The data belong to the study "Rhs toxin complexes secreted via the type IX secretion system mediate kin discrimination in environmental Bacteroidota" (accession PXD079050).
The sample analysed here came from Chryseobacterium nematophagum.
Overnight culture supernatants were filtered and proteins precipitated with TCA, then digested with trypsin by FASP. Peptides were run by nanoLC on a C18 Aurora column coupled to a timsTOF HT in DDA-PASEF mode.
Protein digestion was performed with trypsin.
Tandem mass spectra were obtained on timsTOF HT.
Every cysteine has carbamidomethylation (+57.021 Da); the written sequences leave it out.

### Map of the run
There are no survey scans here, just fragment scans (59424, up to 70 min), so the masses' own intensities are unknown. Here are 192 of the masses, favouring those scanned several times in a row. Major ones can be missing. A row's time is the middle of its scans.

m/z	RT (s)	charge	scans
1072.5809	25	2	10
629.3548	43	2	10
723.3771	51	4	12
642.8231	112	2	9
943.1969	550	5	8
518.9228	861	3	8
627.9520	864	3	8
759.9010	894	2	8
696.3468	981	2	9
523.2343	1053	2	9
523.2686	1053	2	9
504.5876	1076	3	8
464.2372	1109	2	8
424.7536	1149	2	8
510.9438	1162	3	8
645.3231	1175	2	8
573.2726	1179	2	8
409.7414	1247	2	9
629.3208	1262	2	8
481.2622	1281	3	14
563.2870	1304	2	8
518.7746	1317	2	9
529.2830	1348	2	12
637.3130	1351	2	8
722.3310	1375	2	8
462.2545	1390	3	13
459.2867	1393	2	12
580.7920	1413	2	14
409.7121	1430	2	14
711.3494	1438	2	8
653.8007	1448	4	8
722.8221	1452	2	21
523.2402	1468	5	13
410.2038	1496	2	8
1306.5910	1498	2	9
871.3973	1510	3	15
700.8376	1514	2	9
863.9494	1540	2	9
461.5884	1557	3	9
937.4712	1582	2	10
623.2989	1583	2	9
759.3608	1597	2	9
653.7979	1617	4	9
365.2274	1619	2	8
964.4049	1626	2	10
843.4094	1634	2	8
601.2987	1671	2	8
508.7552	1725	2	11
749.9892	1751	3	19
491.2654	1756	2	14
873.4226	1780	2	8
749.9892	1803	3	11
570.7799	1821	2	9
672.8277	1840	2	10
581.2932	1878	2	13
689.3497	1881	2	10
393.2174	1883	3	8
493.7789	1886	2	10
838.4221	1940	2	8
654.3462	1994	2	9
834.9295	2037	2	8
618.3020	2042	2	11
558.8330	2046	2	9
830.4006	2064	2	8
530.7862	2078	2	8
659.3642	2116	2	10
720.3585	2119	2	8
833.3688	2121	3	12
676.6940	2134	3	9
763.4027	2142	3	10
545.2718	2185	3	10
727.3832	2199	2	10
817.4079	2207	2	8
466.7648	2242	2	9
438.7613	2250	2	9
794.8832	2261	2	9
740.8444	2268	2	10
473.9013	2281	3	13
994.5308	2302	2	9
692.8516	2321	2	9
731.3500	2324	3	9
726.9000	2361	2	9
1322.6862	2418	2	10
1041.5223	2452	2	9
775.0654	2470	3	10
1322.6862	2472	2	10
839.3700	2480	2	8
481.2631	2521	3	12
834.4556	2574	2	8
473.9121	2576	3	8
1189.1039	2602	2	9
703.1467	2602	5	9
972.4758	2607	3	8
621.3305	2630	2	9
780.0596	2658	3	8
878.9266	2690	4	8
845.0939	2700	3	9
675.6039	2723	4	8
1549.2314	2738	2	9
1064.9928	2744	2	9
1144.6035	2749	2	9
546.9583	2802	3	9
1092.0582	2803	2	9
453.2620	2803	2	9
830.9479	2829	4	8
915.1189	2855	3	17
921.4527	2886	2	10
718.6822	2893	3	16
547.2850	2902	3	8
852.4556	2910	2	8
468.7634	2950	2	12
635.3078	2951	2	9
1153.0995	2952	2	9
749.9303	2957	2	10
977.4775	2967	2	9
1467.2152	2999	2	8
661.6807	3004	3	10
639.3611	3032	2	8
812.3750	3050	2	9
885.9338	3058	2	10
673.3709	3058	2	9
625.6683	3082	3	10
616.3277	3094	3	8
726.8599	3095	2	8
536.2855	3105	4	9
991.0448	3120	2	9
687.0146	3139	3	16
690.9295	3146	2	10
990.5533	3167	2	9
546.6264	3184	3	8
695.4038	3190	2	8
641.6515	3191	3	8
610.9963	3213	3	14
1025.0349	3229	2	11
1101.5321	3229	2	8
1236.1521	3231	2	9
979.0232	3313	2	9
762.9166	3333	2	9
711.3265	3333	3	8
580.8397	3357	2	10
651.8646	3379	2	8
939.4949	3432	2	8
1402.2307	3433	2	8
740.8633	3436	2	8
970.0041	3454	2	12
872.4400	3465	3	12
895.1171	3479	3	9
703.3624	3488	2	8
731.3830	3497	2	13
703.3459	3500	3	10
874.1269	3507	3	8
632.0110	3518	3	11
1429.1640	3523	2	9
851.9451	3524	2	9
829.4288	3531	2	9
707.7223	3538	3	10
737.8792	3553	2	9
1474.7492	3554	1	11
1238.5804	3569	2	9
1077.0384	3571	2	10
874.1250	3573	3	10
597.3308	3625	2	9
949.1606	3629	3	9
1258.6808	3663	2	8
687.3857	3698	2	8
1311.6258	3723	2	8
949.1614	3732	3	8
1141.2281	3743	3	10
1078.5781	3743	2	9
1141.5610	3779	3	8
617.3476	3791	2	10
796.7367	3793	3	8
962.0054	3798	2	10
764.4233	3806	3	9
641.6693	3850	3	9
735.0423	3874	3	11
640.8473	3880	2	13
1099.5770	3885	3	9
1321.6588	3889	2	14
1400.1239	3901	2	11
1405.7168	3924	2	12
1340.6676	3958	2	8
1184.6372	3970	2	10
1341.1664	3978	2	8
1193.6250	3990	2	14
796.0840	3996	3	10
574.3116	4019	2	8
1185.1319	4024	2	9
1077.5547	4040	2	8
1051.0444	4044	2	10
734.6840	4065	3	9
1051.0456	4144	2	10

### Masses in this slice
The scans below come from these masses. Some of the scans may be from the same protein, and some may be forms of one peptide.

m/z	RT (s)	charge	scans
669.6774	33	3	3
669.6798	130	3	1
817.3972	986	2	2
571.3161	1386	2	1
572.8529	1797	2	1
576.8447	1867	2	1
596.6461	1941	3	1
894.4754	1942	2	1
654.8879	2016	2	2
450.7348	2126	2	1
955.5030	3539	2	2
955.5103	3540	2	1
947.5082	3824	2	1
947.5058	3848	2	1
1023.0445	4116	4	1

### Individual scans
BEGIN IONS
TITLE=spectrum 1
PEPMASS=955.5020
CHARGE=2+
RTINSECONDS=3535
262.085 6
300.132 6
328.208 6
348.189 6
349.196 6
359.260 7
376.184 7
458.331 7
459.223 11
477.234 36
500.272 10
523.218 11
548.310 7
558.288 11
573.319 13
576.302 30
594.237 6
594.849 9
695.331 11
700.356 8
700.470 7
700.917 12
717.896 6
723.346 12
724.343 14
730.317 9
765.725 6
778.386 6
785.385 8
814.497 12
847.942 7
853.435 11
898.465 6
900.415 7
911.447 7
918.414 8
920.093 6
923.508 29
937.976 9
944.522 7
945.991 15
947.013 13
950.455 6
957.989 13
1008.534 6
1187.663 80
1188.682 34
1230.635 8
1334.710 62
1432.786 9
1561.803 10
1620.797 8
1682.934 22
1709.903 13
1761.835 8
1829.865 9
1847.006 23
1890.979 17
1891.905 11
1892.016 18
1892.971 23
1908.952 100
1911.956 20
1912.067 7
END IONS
Explained peaks:
| m/z | ion |
|---|---|
| 359.260 | y3 +IVK |
| 458.331 | y4 +V |
| 700.470 | y6 +EL |
| 814.497 | y7 +N |
| 1187.663 | y10 +PFE |
| 1334.710 | y11 +M(ox) |
| 1709.903 | y14 +FEV |
| 348.189 | b3 +SIF |
| 477.234 | b4 +E |
| 576.302 | b5 +V |
| 723.346 | b6 +M(ox) |
| 459.223 | b4-H2O |
| 558.288 | b5-H2O |
| 548.310 | a5 |
| 923.508 | parent-CH4SO^2 |
| 376.184 | FEV internal |
| 523.218 | FEVM(ox) internal |
ID: SIFEVM(ox)PFENELVIVK, 0.99
From: Bifunctional NAD pyrophosphatase/5'-nucleotidase (D1632_15835, A0A3M7L8C7)

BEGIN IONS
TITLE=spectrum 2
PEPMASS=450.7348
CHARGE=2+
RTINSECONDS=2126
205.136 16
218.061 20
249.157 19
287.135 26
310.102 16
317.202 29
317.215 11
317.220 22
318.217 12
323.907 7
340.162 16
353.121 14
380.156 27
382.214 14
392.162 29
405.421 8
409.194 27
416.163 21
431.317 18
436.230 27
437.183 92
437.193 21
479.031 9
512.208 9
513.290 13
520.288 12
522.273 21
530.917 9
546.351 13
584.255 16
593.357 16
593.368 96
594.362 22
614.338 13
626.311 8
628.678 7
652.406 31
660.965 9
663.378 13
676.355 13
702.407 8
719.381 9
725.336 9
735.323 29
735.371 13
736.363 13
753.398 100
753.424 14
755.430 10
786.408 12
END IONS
Explained peaks:
| m/z | ion |
|---|---|
| 317.220 | y3 +IGK |
| 593.368 | y5 +YL |
| 753.398 | y6 +C |
| 584.255 | b4 |
| 736.363 | b6-H2O |
| 437.183 | CYL internal |
ID: FCYLIGK, 0.85
From: Cell division ATP-binding protein FtsE (D1632_17780, A0A3M7L6C7)

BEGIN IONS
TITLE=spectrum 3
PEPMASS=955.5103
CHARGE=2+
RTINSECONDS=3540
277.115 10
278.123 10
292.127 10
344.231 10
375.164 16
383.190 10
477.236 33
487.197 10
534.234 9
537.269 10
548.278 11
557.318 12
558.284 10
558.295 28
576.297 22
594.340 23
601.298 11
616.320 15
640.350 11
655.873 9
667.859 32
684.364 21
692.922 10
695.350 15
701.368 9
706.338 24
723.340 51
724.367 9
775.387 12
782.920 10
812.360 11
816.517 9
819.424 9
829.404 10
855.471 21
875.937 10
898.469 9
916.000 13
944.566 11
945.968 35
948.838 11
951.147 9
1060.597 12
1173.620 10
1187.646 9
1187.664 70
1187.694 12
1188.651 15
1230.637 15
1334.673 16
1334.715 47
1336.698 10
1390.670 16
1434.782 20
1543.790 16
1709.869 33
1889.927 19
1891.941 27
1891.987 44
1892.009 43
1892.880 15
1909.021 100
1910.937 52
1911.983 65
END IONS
Same precursor as scan 1 and at about the same time. Shared peaks include scan 1's b4, b5, b6, y10, y11 and y14.
Explained peaks:
| m/z | ion |
|---|---|
| 1187.664 | y10 |
| 594.340 | y10^2 |
| 1334.715 | y11 +M(ox) |
| 667.859 | y11^2 |
| 1709.869 | y14 +FEV |
| 477.236 | b4 |
| 576.297 | b5 +V |
| 723.340 | b6 +M(ox) |
| 558.295 | b5-H2O |
| 695.350 | a6 |
ID: SIFEVM(ox)PFENELVIVK, 0.90
From: Bifunctional NAD pyrophosphatase/5'-nucleotidase (D1632_15835, A0A3M7L8C7)

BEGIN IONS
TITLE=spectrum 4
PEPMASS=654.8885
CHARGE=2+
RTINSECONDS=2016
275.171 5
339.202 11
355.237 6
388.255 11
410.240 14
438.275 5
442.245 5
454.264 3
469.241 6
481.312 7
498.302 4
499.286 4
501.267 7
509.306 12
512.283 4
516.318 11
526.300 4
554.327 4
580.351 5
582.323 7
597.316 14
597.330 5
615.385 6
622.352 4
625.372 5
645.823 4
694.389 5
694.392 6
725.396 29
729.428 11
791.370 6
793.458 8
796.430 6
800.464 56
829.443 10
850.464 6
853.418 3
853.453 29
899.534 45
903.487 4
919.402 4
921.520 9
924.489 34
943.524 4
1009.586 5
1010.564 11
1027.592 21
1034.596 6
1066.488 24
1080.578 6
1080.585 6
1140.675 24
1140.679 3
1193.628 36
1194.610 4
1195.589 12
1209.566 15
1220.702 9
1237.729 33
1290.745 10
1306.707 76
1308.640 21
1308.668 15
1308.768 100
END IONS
Explained peaks:
| m/z | ion |
|---|---|
| 275.171 | y2 +QK |
| 388.255 | y3 +I |
| 516.318 | y4 +Q |
| 615.385 | y5 +V |
| 729.428 | y6 +N |
| 800.464 | y7 +A |
| 899.534 | y8 +V |
| 1027.592 | y9 +Q |
| 1140.675 | y10 +L |
| 1237.729 | y11 +P |
| 410.240 | b4 |
| 509.306 | b5 +V |
| 580.351 | b6 +A |
| 694.389 | b7 +N |
| 793.458 | b8 +V |
| 921.520 | b9 +Q |
| 1034.596 | b10 +I |
| 498.302 | y4-H2O |
| 499.286 | y4-NH3 |
| 1010.564 | y9-NH3 |
| 1220.702 | y11-NH3 |
| 481.312 | a5 |
| 1308.768 | parent |
| 339.202 | PLQ internal |
| 438.275 | PLQV internal |
ID: APLQVANVQIQK, 0.99
From: Bifunctional NAD pyrophosphatase/5'-nucleotidase (D1632_15835, A0A3M7L8C7)

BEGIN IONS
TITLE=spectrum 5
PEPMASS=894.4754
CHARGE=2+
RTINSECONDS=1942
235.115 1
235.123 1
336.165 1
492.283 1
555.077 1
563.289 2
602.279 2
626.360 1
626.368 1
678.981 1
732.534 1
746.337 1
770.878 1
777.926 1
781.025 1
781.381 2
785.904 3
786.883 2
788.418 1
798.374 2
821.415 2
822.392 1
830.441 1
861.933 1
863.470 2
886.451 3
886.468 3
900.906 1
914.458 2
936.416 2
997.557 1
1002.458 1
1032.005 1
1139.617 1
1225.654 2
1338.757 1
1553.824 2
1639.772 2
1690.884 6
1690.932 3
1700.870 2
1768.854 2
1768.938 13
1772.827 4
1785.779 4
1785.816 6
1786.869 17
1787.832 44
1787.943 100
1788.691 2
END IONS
Explained peaks:
| m/z | ion |
|---|---|
| 626.360 | y6 |
| 1225.654 | y12 |
| 1338.757 | y13 +I |
| 1553.824 | y15 +TN |
| 1690.884 | y16 +H |
| 235.115 | b2 +PH |
| 336.165 | b3 +T |
| 563.289 | b5 +NI |
| 936.416 | b9 |
| 785.904 | b15^2 |
| 821.415 | b16^2 +A |
| 1787.943 | parent |
ID: PHTNISGDNIISLAHAK, 0.90
From: Cell division ATP-binding protein FtsE (D1632_17780, A0A3M7L6C7)

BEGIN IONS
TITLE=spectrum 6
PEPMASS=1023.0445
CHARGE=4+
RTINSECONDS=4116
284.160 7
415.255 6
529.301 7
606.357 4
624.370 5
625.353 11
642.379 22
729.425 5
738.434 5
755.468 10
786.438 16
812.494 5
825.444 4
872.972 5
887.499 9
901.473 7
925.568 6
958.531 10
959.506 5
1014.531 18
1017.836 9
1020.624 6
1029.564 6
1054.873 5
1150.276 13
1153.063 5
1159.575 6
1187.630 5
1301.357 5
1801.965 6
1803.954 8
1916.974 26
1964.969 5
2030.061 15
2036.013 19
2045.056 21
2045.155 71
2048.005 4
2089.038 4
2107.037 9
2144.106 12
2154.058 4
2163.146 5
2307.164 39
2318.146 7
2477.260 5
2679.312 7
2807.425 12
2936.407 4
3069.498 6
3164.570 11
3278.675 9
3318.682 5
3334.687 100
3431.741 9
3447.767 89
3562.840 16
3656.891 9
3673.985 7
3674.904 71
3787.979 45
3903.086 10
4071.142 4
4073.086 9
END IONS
Explained peaks:
| m/z | ion |
|---|---|
| 284.160 | y7^3 |
| 872.972 | y15^2 |
| 1801.965 | y16 +G |
| 901.473 | y16^2 |
| 1916.974 | y17 +D |
| 2030.061 | y18 +L |
| 2144.106 | y19 +N |
| 2307.164 | y20 +Y |
| 2477.260 | y22 +GI |
| 2679.312 | y24 +DS |
| 2807.425 | y25 +K |
| 1017.836 | y27^3 +DE |
| 3164.570 | y28 +L |
| 3334.687 | y30 +GI |
| 3447.767 | y31 +I |
| 1187.630 | y32^3 +I |
| 3674.904 | y33 +N |
| 3787.979 | y34 +L |
| 415.255 | b4 |
| 529.301 | b5 +N |
| 642.379 | b6 +I |
| 755.468 | b7 +I |
| 812.494 | b8 +G |
| 925.568 | b9 +I |
| 3656.891 | y33-H2O |
| 624.370 | b6-H2O |
| 625.353 | b6-NH3 |
| 738.434 | b7-NH3 |
ID: STLLNIIGILDEKDSGIYNLDGVSIEHLSEIKAAEYR, 0.99
From: ABC transporter ATP-binding protein (D1632_06485, A0A3M7LBC0)

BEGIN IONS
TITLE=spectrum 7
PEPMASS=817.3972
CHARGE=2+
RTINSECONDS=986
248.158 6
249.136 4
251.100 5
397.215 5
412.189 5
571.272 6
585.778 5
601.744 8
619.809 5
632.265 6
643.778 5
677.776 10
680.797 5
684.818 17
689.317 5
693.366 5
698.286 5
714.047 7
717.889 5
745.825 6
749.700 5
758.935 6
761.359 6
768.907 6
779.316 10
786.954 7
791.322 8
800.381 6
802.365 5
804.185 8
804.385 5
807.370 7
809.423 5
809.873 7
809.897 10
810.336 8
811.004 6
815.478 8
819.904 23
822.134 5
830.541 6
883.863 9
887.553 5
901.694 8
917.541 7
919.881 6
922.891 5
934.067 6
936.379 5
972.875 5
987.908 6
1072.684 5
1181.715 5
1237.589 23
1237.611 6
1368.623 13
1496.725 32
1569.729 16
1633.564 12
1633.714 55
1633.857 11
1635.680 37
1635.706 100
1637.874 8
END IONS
Explained peaks:
| m/z | ion |
|---|---|
| 1237.589 | y11 |
| 1368.623 | y12 +M |
| 684.818 | y12^2 |
| 1496.725 | y13 +K |
| 249.136 | b2-NH3 |
ID: HKMPHELSGGEQQR, 0.90
From: Cell division ATP-binding protein FtsE (D1632_17780, A0A3M7L6C7)

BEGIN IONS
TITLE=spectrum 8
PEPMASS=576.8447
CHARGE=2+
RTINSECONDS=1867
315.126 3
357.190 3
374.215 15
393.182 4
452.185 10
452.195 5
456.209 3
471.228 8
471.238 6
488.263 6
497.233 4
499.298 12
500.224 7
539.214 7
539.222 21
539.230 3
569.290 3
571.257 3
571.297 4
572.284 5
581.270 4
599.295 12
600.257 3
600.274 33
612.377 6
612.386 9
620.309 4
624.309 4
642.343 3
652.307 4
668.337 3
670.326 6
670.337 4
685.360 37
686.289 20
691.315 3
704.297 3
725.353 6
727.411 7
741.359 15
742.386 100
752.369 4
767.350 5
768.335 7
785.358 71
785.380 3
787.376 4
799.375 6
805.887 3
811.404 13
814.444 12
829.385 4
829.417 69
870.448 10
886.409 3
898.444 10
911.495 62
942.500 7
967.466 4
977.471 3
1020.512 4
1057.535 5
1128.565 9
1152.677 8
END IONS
Explained peaks:
| m/z | ion |
|---|---|
| 499.298 | y4 |
| 612.386 | y5 +I |
| 727.411 | y6 +D |
| 814.444 | y7 +S |
| 911.495 | y8 +P |
| 1152.677 | parent |
ID: LKPSDIPNLR, 0.90
From: Cell division ATP-binding protein FtsE (D1632_17780, A0A3M7L6C7)

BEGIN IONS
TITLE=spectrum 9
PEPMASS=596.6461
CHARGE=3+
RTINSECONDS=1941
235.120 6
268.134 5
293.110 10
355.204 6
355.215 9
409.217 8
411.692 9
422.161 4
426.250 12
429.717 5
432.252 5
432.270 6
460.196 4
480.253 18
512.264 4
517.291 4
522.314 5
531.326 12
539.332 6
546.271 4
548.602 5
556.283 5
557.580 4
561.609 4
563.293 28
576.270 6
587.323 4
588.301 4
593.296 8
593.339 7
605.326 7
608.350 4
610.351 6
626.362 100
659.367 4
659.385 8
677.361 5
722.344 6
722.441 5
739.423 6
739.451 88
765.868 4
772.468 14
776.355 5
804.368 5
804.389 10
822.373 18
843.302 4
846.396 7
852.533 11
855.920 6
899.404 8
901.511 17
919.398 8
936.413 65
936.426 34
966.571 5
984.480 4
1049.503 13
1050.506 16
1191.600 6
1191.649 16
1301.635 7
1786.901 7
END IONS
Same neutral mass as scan 5, at another charge and at about the same time. The peaks in common include that scan's b2, b5, b9 and y6.
Explained peaks:
| m/z | ion |
|---|---|
| 355.204 | y3 +HAK |
| 426.250 | y4 +A |
| 539.332 | y5 +L |
| 626.362 | y6 +S |
| 739.451 | y7 +I |
| 852.533 | y8 +I |
| 966.571 | y9 +N |
| 235.120 | b2 +PH |
| 563.293 | b5 +TNI |
| 822.373 | b8 +SGD |
| 411.692 | b8^2 |
| 936.413 | b9 +N |
| 1049.503 | b10 +I |
| 409.217 | y4-NH3 |
| 608.350 | y6-H2O |
| 546.271 | b5-NH3 |
| 804.368 | b8-H2O |
| 919.398 | b9-NH3 |
| 460.196 | b9-NH3^2 |
| 1050.506 | b10 iso1 |
ID: PHTNISGDNIISLAHAK, 0.90
From: Cell division ATP-binding protein FtsE (D1632_17780, A0A3M7L6C7)
Probably co-isolated: YEELQVTVGR (2+), giving y5 531.326, y6 659.385, y7 772.468, y8 901.511

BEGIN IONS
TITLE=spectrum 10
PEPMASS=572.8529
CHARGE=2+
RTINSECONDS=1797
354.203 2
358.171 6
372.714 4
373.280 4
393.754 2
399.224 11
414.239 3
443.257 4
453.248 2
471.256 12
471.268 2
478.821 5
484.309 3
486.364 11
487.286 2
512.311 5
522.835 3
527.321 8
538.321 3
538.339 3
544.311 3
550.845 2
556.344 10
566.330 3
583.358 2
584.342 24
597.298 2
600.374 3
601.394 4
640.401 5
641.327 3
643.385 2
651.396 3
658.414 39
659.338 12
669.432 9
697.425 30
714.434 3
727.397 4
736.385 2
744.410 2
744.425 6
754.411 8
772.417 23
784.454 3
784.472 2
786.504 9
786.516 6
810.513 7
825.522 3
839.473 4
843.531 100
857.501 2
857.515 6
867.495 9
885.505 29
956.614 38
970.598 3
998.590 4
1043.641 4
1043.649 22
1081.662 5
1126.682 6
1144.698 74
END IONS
Explained peaks:
| m/z | ion |
|---|---|
| 373.280 | y3 +LLK |
| 486.364 | y4 +I |
| 601.394 | y5 +D |
| 658.414 | y6 +G |
| 786.504 | y7 +K |
| 393.754 | y7^2 |
| 843.531 | y8 +G |
| 956.614 | y9 +I |
| 1043.649 | y10 +S |
| 487.286 | b5 |
| 544.311 | b6 +G |
| 659.338 | b7 +D |
| 772.417 | b8 +I |
| 885.505 | b9 +L |
| 443.257 | b9^2 |
| 998.590 | b10 +L |
| 640.401 | y6-H2O |
| 825.522 | y8-H2O |
| 641.327 | b7-H2O |
| 754.411 | b8-H2O |
| 867.495 | b9-H2O |
| 744.425 | a8 |
| 857.515 | a9 |
| 970.598 | a10 |
| 1144.698 | parent |
| 358.171 | GKGD internal |
| 399.224 | GDIL internal |
ID: TSIGKGDILLK, 0.99
From: Bifunctional NAD pyrophosphatase/5'-nucleotidase (D1632_15835, A0A3M7L8C7)

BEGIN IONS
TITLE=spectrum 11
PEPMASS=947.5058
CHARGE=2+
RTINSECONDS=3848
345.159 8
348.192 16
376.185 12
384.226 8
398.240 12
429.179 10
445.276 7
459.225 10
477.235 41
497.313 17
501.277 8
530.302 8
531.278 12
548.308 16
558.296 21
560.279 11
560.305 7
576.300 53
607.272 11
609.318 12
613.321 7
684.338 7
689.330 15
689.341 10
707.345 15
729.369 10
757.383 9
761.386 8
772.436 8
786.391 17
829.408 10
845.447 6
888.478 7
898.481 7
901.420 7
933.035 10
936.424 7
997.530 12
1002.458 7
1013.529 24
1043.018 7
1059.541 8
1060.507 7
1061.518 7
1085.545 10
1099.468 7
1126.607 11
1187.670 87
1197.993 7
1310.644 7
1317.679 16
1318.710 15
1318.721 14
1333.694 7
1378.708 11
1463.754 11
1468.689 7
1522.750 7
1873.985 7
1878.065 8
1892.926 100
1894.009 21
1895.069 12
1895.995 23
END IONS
Relative to scan 1, this peptide measures about 15.99 Da lighter. Shared peaks include that scan's b3, b4, b5 and y10. Moved by the same mass: scan 1's b6 to 707.345, y11 to 1318.710.
Explained peaks:
| m/z | ion |
|---|---|
| 1187.670 | y10 |
| 1318.710 | y11 +M |
| 348.192 | b3 +SIF |
| 477.235 | b4 +E |
| 576.300 | b5 +V |
| 707.345 | b6 +M |
| 459.225 | b4-H2O |
| 558.296 | b5-H2O |
| 689.330 | b6-H2O |
| 786.391 | b7-H2O |
| 548.308 | a5 |
| 1894.009 | parent |
| 376.185 | FEV internal |
ID: SIFEVMPFENELVIVK, 0.90
From: Bifunctional NAD pyrophosphatase/5'-nucleotidase (D1632_15835, A0A3M7L8C7)

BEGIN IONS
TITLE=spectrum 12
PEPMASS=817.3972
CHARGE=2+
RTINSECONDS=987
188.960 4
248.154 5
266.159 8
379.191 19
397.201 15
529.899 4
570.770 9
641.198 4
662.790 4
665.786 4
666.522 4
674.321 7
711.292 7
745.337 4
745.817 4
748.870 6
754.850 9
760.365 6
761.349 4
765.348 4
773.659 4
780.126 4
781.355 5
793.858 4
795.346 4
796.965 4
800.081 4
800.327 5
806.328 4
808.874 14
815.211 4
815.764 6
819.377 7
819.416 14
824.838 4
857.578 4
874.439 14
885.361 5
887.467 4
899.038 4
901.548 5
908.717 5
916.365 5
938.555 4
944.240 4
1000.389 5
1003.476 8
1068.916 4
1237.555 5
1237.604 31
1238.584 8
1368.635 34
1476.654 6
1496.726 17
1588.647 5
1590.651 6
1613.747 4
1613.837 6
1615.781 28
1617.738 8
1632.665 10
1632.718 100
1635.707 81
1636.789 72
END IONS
Same precursor as scan 7 and at about the same time. Shared peaks include that scan's y11, y12 and y13.
Explained peaks:
| m/z | ion |
|---|---|
| 674.321 | y6 |
| 761.349 | y7 +S |
| 874.439 | y8 +L |
| 1003.476 | y9 +E |
| 570.770 | y10^2 +H |
| 1237.604 | y11 +P |
| 1368.635 | y12 +M |
| 1496.726 | y13 +K |
| 748.870 | y13^2 |
| 266.159 | b2 +HK |
| 397.201 | b3 +M |
| 760.365 | b6 +PHE |
| 248.154 | b2-H2O |
| 379.191 | b3-H2O |
| 808.874 | parent-NH3^2 |
ID: HKMPHELSGGEQQR, 0.99
From: Cell division ATP-binding protein FtsE (D1632_17780, A0A3M7L6C7)

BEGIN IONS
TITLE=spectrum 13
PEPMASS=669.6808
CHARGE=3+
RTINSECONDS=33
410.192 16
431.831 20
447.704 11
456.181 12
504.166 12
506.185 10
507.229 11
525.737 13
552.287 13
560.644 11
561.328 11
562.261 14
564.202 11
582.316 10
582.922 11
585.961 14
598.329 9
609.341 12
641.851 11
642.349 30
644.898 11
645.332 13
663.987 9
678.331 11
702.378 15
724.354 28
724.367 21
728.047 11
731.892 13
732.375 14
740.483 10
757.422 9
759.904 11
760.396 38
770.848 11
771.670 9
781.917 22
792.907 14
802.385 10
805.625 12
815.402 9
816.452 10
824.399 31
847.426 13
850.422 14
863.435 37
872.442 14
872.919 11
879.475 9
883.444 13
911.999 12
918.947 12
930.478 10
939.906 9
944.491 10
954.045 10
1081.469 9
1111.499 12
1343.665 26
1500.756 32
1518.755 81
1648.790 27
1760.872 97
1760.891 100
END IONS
Explained peaks:
| m/z | ion |
|---|---|
| 552.287 | y9^2 |
| 645.332 | y10^2 +W |
| 724.367 | y12^2 +TG |
| 1518.755 | y13 +A |
| 824.399 | y14^2 +E |
| 1760.872 | y15 +L |
| 930.478 | y16^2 +V |
| 1500.756 | y13-H2O |
| 815.402 | y14-H2O^2 |
| 872.442 | y15-NH3^2 |
ID: FVLEATGWNDSIKIEER, 0.90
From: Cell division ATP-binding protein FtsE (D1632_17780, A0A3M7L6C7)

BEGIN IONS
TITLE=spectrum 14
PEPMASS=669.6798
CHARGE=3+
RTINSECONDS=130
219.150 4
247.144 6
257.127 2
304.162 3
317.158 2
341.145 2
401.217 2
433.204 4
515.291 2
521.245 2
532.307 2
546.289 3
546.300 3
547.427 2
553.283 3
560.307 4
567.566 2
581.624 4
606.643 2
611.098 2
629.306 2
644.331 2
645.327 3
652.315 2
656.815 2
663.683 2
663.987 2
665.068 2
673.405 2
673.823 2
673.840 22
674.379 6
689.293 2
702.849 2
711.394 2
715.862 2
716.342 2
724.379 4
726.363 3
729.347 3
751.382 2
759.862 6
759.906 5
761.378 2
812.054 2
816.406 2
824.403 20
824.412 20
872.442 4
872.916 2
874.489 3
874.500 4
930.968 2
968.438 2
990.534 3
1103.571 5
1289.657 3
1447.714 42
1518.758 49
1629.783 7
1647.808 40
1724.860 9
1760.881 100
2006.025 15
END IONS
Same precursor as scan 13, but 2 min later. Recurring here: scan 13's y10^2, y13, y14^2 and y15.
Explained peaks:
| m/z | ion |
|---|---|
| 304.162 | y2 +ER |
| 433.204 | y3 +E |
| 546.289 | y4 +I |
| 674.379 | y5 +K |
| 874.500 | y7 +SI |
| 1103.571 | y9 +ND |
| 1289.657 | y10 +W |
| 645.327 | y10^2 |
| 673.840 | y11^2 +G |
| 1447.714 | y12 +T |
| 1518.758 | y13 +A |
| 1647.808 | y14 +E |
| 824.403 | y14^2 |
| 1760.881 | y15 +L |
| 247.144 | b2 +FV |
| 560.307 | b5 +LEA |
| 1629.783 | y14-H2O |
| 219.150 | a2 |
ID: FVLEATGWNDSIKIEER, 0.99
From: Cell division ATP-binding protein FtsE (D1632_17780, A0A3M7L6C7)

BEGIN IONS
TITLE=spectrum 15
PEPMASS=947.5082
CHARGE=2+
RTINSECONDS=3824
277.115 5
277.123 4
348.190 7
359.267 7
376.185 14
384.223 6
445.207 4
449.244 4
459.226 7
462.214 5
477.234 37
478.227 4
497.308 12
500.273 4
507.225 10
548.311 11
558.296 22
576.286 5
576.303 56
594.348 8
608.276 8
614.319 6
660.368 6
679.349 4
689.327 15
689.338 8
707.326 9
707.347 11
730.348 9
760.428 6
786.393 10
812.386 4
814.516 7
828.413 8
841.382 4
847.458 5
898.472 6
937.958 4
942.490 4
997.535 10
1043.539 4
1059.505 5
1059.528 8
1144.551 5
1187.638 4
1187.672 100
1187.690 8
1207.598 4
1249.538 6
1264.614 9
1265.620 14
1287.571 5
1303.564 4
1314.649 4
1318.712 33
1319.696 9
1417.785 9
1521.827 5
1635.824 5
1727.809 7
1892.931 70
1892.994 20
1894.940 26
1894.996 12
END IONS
The same precursor as scan 11 and at about the same time. Shared peaks include that scan's b3, b4, b5, b6, y10 and y11.
Explained peaks:
| m/z | ion |
|---|---|
| 359.267 | y3 +IVK |
| 814.516 | y7 |
| 1187.672 | y10 +PFE |
| 594.348 | y10^2 |
| 1318.712 | y11 +M |
| 1417.785 | y12 +V |
| 847.458 | y14^2 +FE |
| 348.190 | b3 +SIF |
| 477.234 | b4 +E |
| 576.303 | b5 +V |
| 707.347 | b6 +M |
| 459.226 | b4-H2O |
| 558.296 | b5-H2O |
| 689.338 | b6-H2O |
| 786.393 | b7-H2O |
| 449.244 | a4 |
| 548.311 | a5 |
| 679.349 | a6 |
| 376.185 | FEV internal |
| 730.348 | PFENEL internal |
ID: SIFEVMPFENELVIVK, 0.90
From: Bifunctional NAD pyrophosphatase/5'-nucleotidase (D1632_15835, A0A3M7L8C7)

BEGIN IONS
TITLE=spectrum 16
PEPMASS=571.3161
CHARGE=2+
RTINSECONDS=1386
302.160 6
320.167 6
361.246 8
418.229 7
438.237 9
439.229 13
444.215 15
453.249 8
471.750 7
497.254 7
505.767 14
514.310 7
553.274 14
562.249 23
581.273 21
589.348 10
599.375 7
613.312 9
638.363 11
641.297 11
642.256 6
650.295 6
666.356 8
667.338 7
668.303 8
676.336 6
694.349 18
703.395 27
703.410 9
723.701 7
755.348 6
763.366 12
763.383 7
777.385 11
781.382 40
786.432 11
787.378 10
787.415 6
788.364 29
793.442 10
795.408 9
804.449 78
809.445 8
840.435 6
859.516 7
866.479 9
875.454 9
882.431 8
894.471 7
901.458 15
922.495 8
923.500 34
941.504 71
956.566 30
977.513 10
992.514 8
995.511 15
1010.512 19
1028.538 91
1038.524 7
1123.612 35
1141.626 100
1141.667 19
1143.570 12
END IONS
Explained peaks:
| m/z | ion |
|---|---|
| 361.246 | y3 +LTK |
| 589.348 | y5 +ID |
| 703.395 | y6 +N |
| 804.449 | y7 +T |
| 941.504 | y8 +H |
| 1028.538 | y9 +S |
| 439.229 | b4 |
| 553.274 | b5 +N |
| 666.356 | b6 +I |
| 781.382 | b7 +D |
| 894.471 | b8 +L |
| 995.511 | b9 +T |
| 786.432 | y7-H2O |
| 787.415 | y7-NH3 |
| 923.500 | y8-H2O |
| 1010.512 | y9-H2O |
| 505.767 | y9-H2O^2 |
| 320.167 | b3-H2O |
| 763.366 | b7-H2O |
| 977.513 | b9-H2O |
| 638.363 | a6 |
| 1141.626 | parent |
ID: ISHTNIDLTK, 0.99
From: Bifunctional NAD pyrophosphatase/5'-nucleotidase (D1632_15835, A0A3M7L8C7)

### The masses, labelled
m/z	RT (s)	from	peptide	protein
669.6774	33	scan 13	FVLEATGWNDSIKIEER	Cell division ATP-binding protein FtsE (A0A3M7L6C7)
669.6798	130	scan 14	FVLEATGWNDSIKIEER	Cell division ATP-binding protein FtsE (A0A3M7L6C7)
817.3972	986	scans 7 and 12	HKMPHELSGGEQQR	Cell division ATP-binding protein FtsE (A0A3M7L6C7)
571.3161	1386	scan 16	ISHTNIDLTK	Bifunctional NAD pyrophosphatase/5'-nucleotidase (A0A3M7L8C7)
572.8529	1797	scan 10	TSIGKGDILLK	Bifunctional NAD pyrophosphatase/5'-nucleotidase (A0A3M7L8C7)
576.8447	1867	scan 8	LKPSDIPNLR	Cell division ATP-binding protein FtsE (A0A3M7L6C7)
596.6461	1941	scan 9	PHTNISGDNIISLAHAK	Cell division ATP-binding protein FtsE (A0A3M7L6C7)
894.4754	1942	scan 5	PHTNISGDNIISLAHAK	Cell division ATP-binding protein FtsE (A0A3M7L6C7)
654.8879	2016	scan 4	APLQVANVQIQK	Bifunctional NAD pyrophosphatase/5'-nucleotidase (A0A3M7L8C7)
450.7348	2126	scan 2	FCYLIGK	Cell division ATP-binding protein FtsE (A0A3M7L6C7)
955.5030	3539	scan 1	SIFEVM(ox)PFENELVIVK	Bifunctional NAD pyrophosphatase/5'-nucleotidase (A0A3M7L8C7)
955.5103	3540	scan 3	SIFEVM(ox)PFENELVIVK	Bifunctional NAD pyrophosphatase/5'-nucleotidase (A0A3M7L8C7)
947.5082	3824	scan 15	SIFEVMPFENELVIVK	Bifunctional NAD pyrophosphatase/5'-nucleotidase (A0A3M7L8C7)
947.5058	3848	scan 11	SIFEVMPFENELVIVK	Bifunctional NAD pyrophosphatase/5'-nucleotidase (A0A3M7L8C7)
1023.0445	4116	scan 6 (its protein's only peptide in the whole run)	STLLNIIGILDEKDSGIYNLDGVSIEHLSEIKAAEYR	ABC transporter ATP-binding protein (A0A3M7LBC0) (rests on one peptide)

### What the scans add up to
- Scans 1, 3, 4, 10, 11, 15 and 16: 4 peptides of Bifunctional NAD pyrophosphatase/5'-nucleotidase (D1632_15835, A0A3M7L8C7). These scans cover residues 22-33, 66-75 and 118-144 of its 252 residues.
- Scans 2, 5, 7, 8, 9, 12, 13 and 14: 5 peptides of Cell division ATP-binding protein FtsE (D1632_17780, A0A3M7L6C7). These scans cover residues 2-18, 39-45, 78-87, 111-127 and 142-155 of its 236 residues.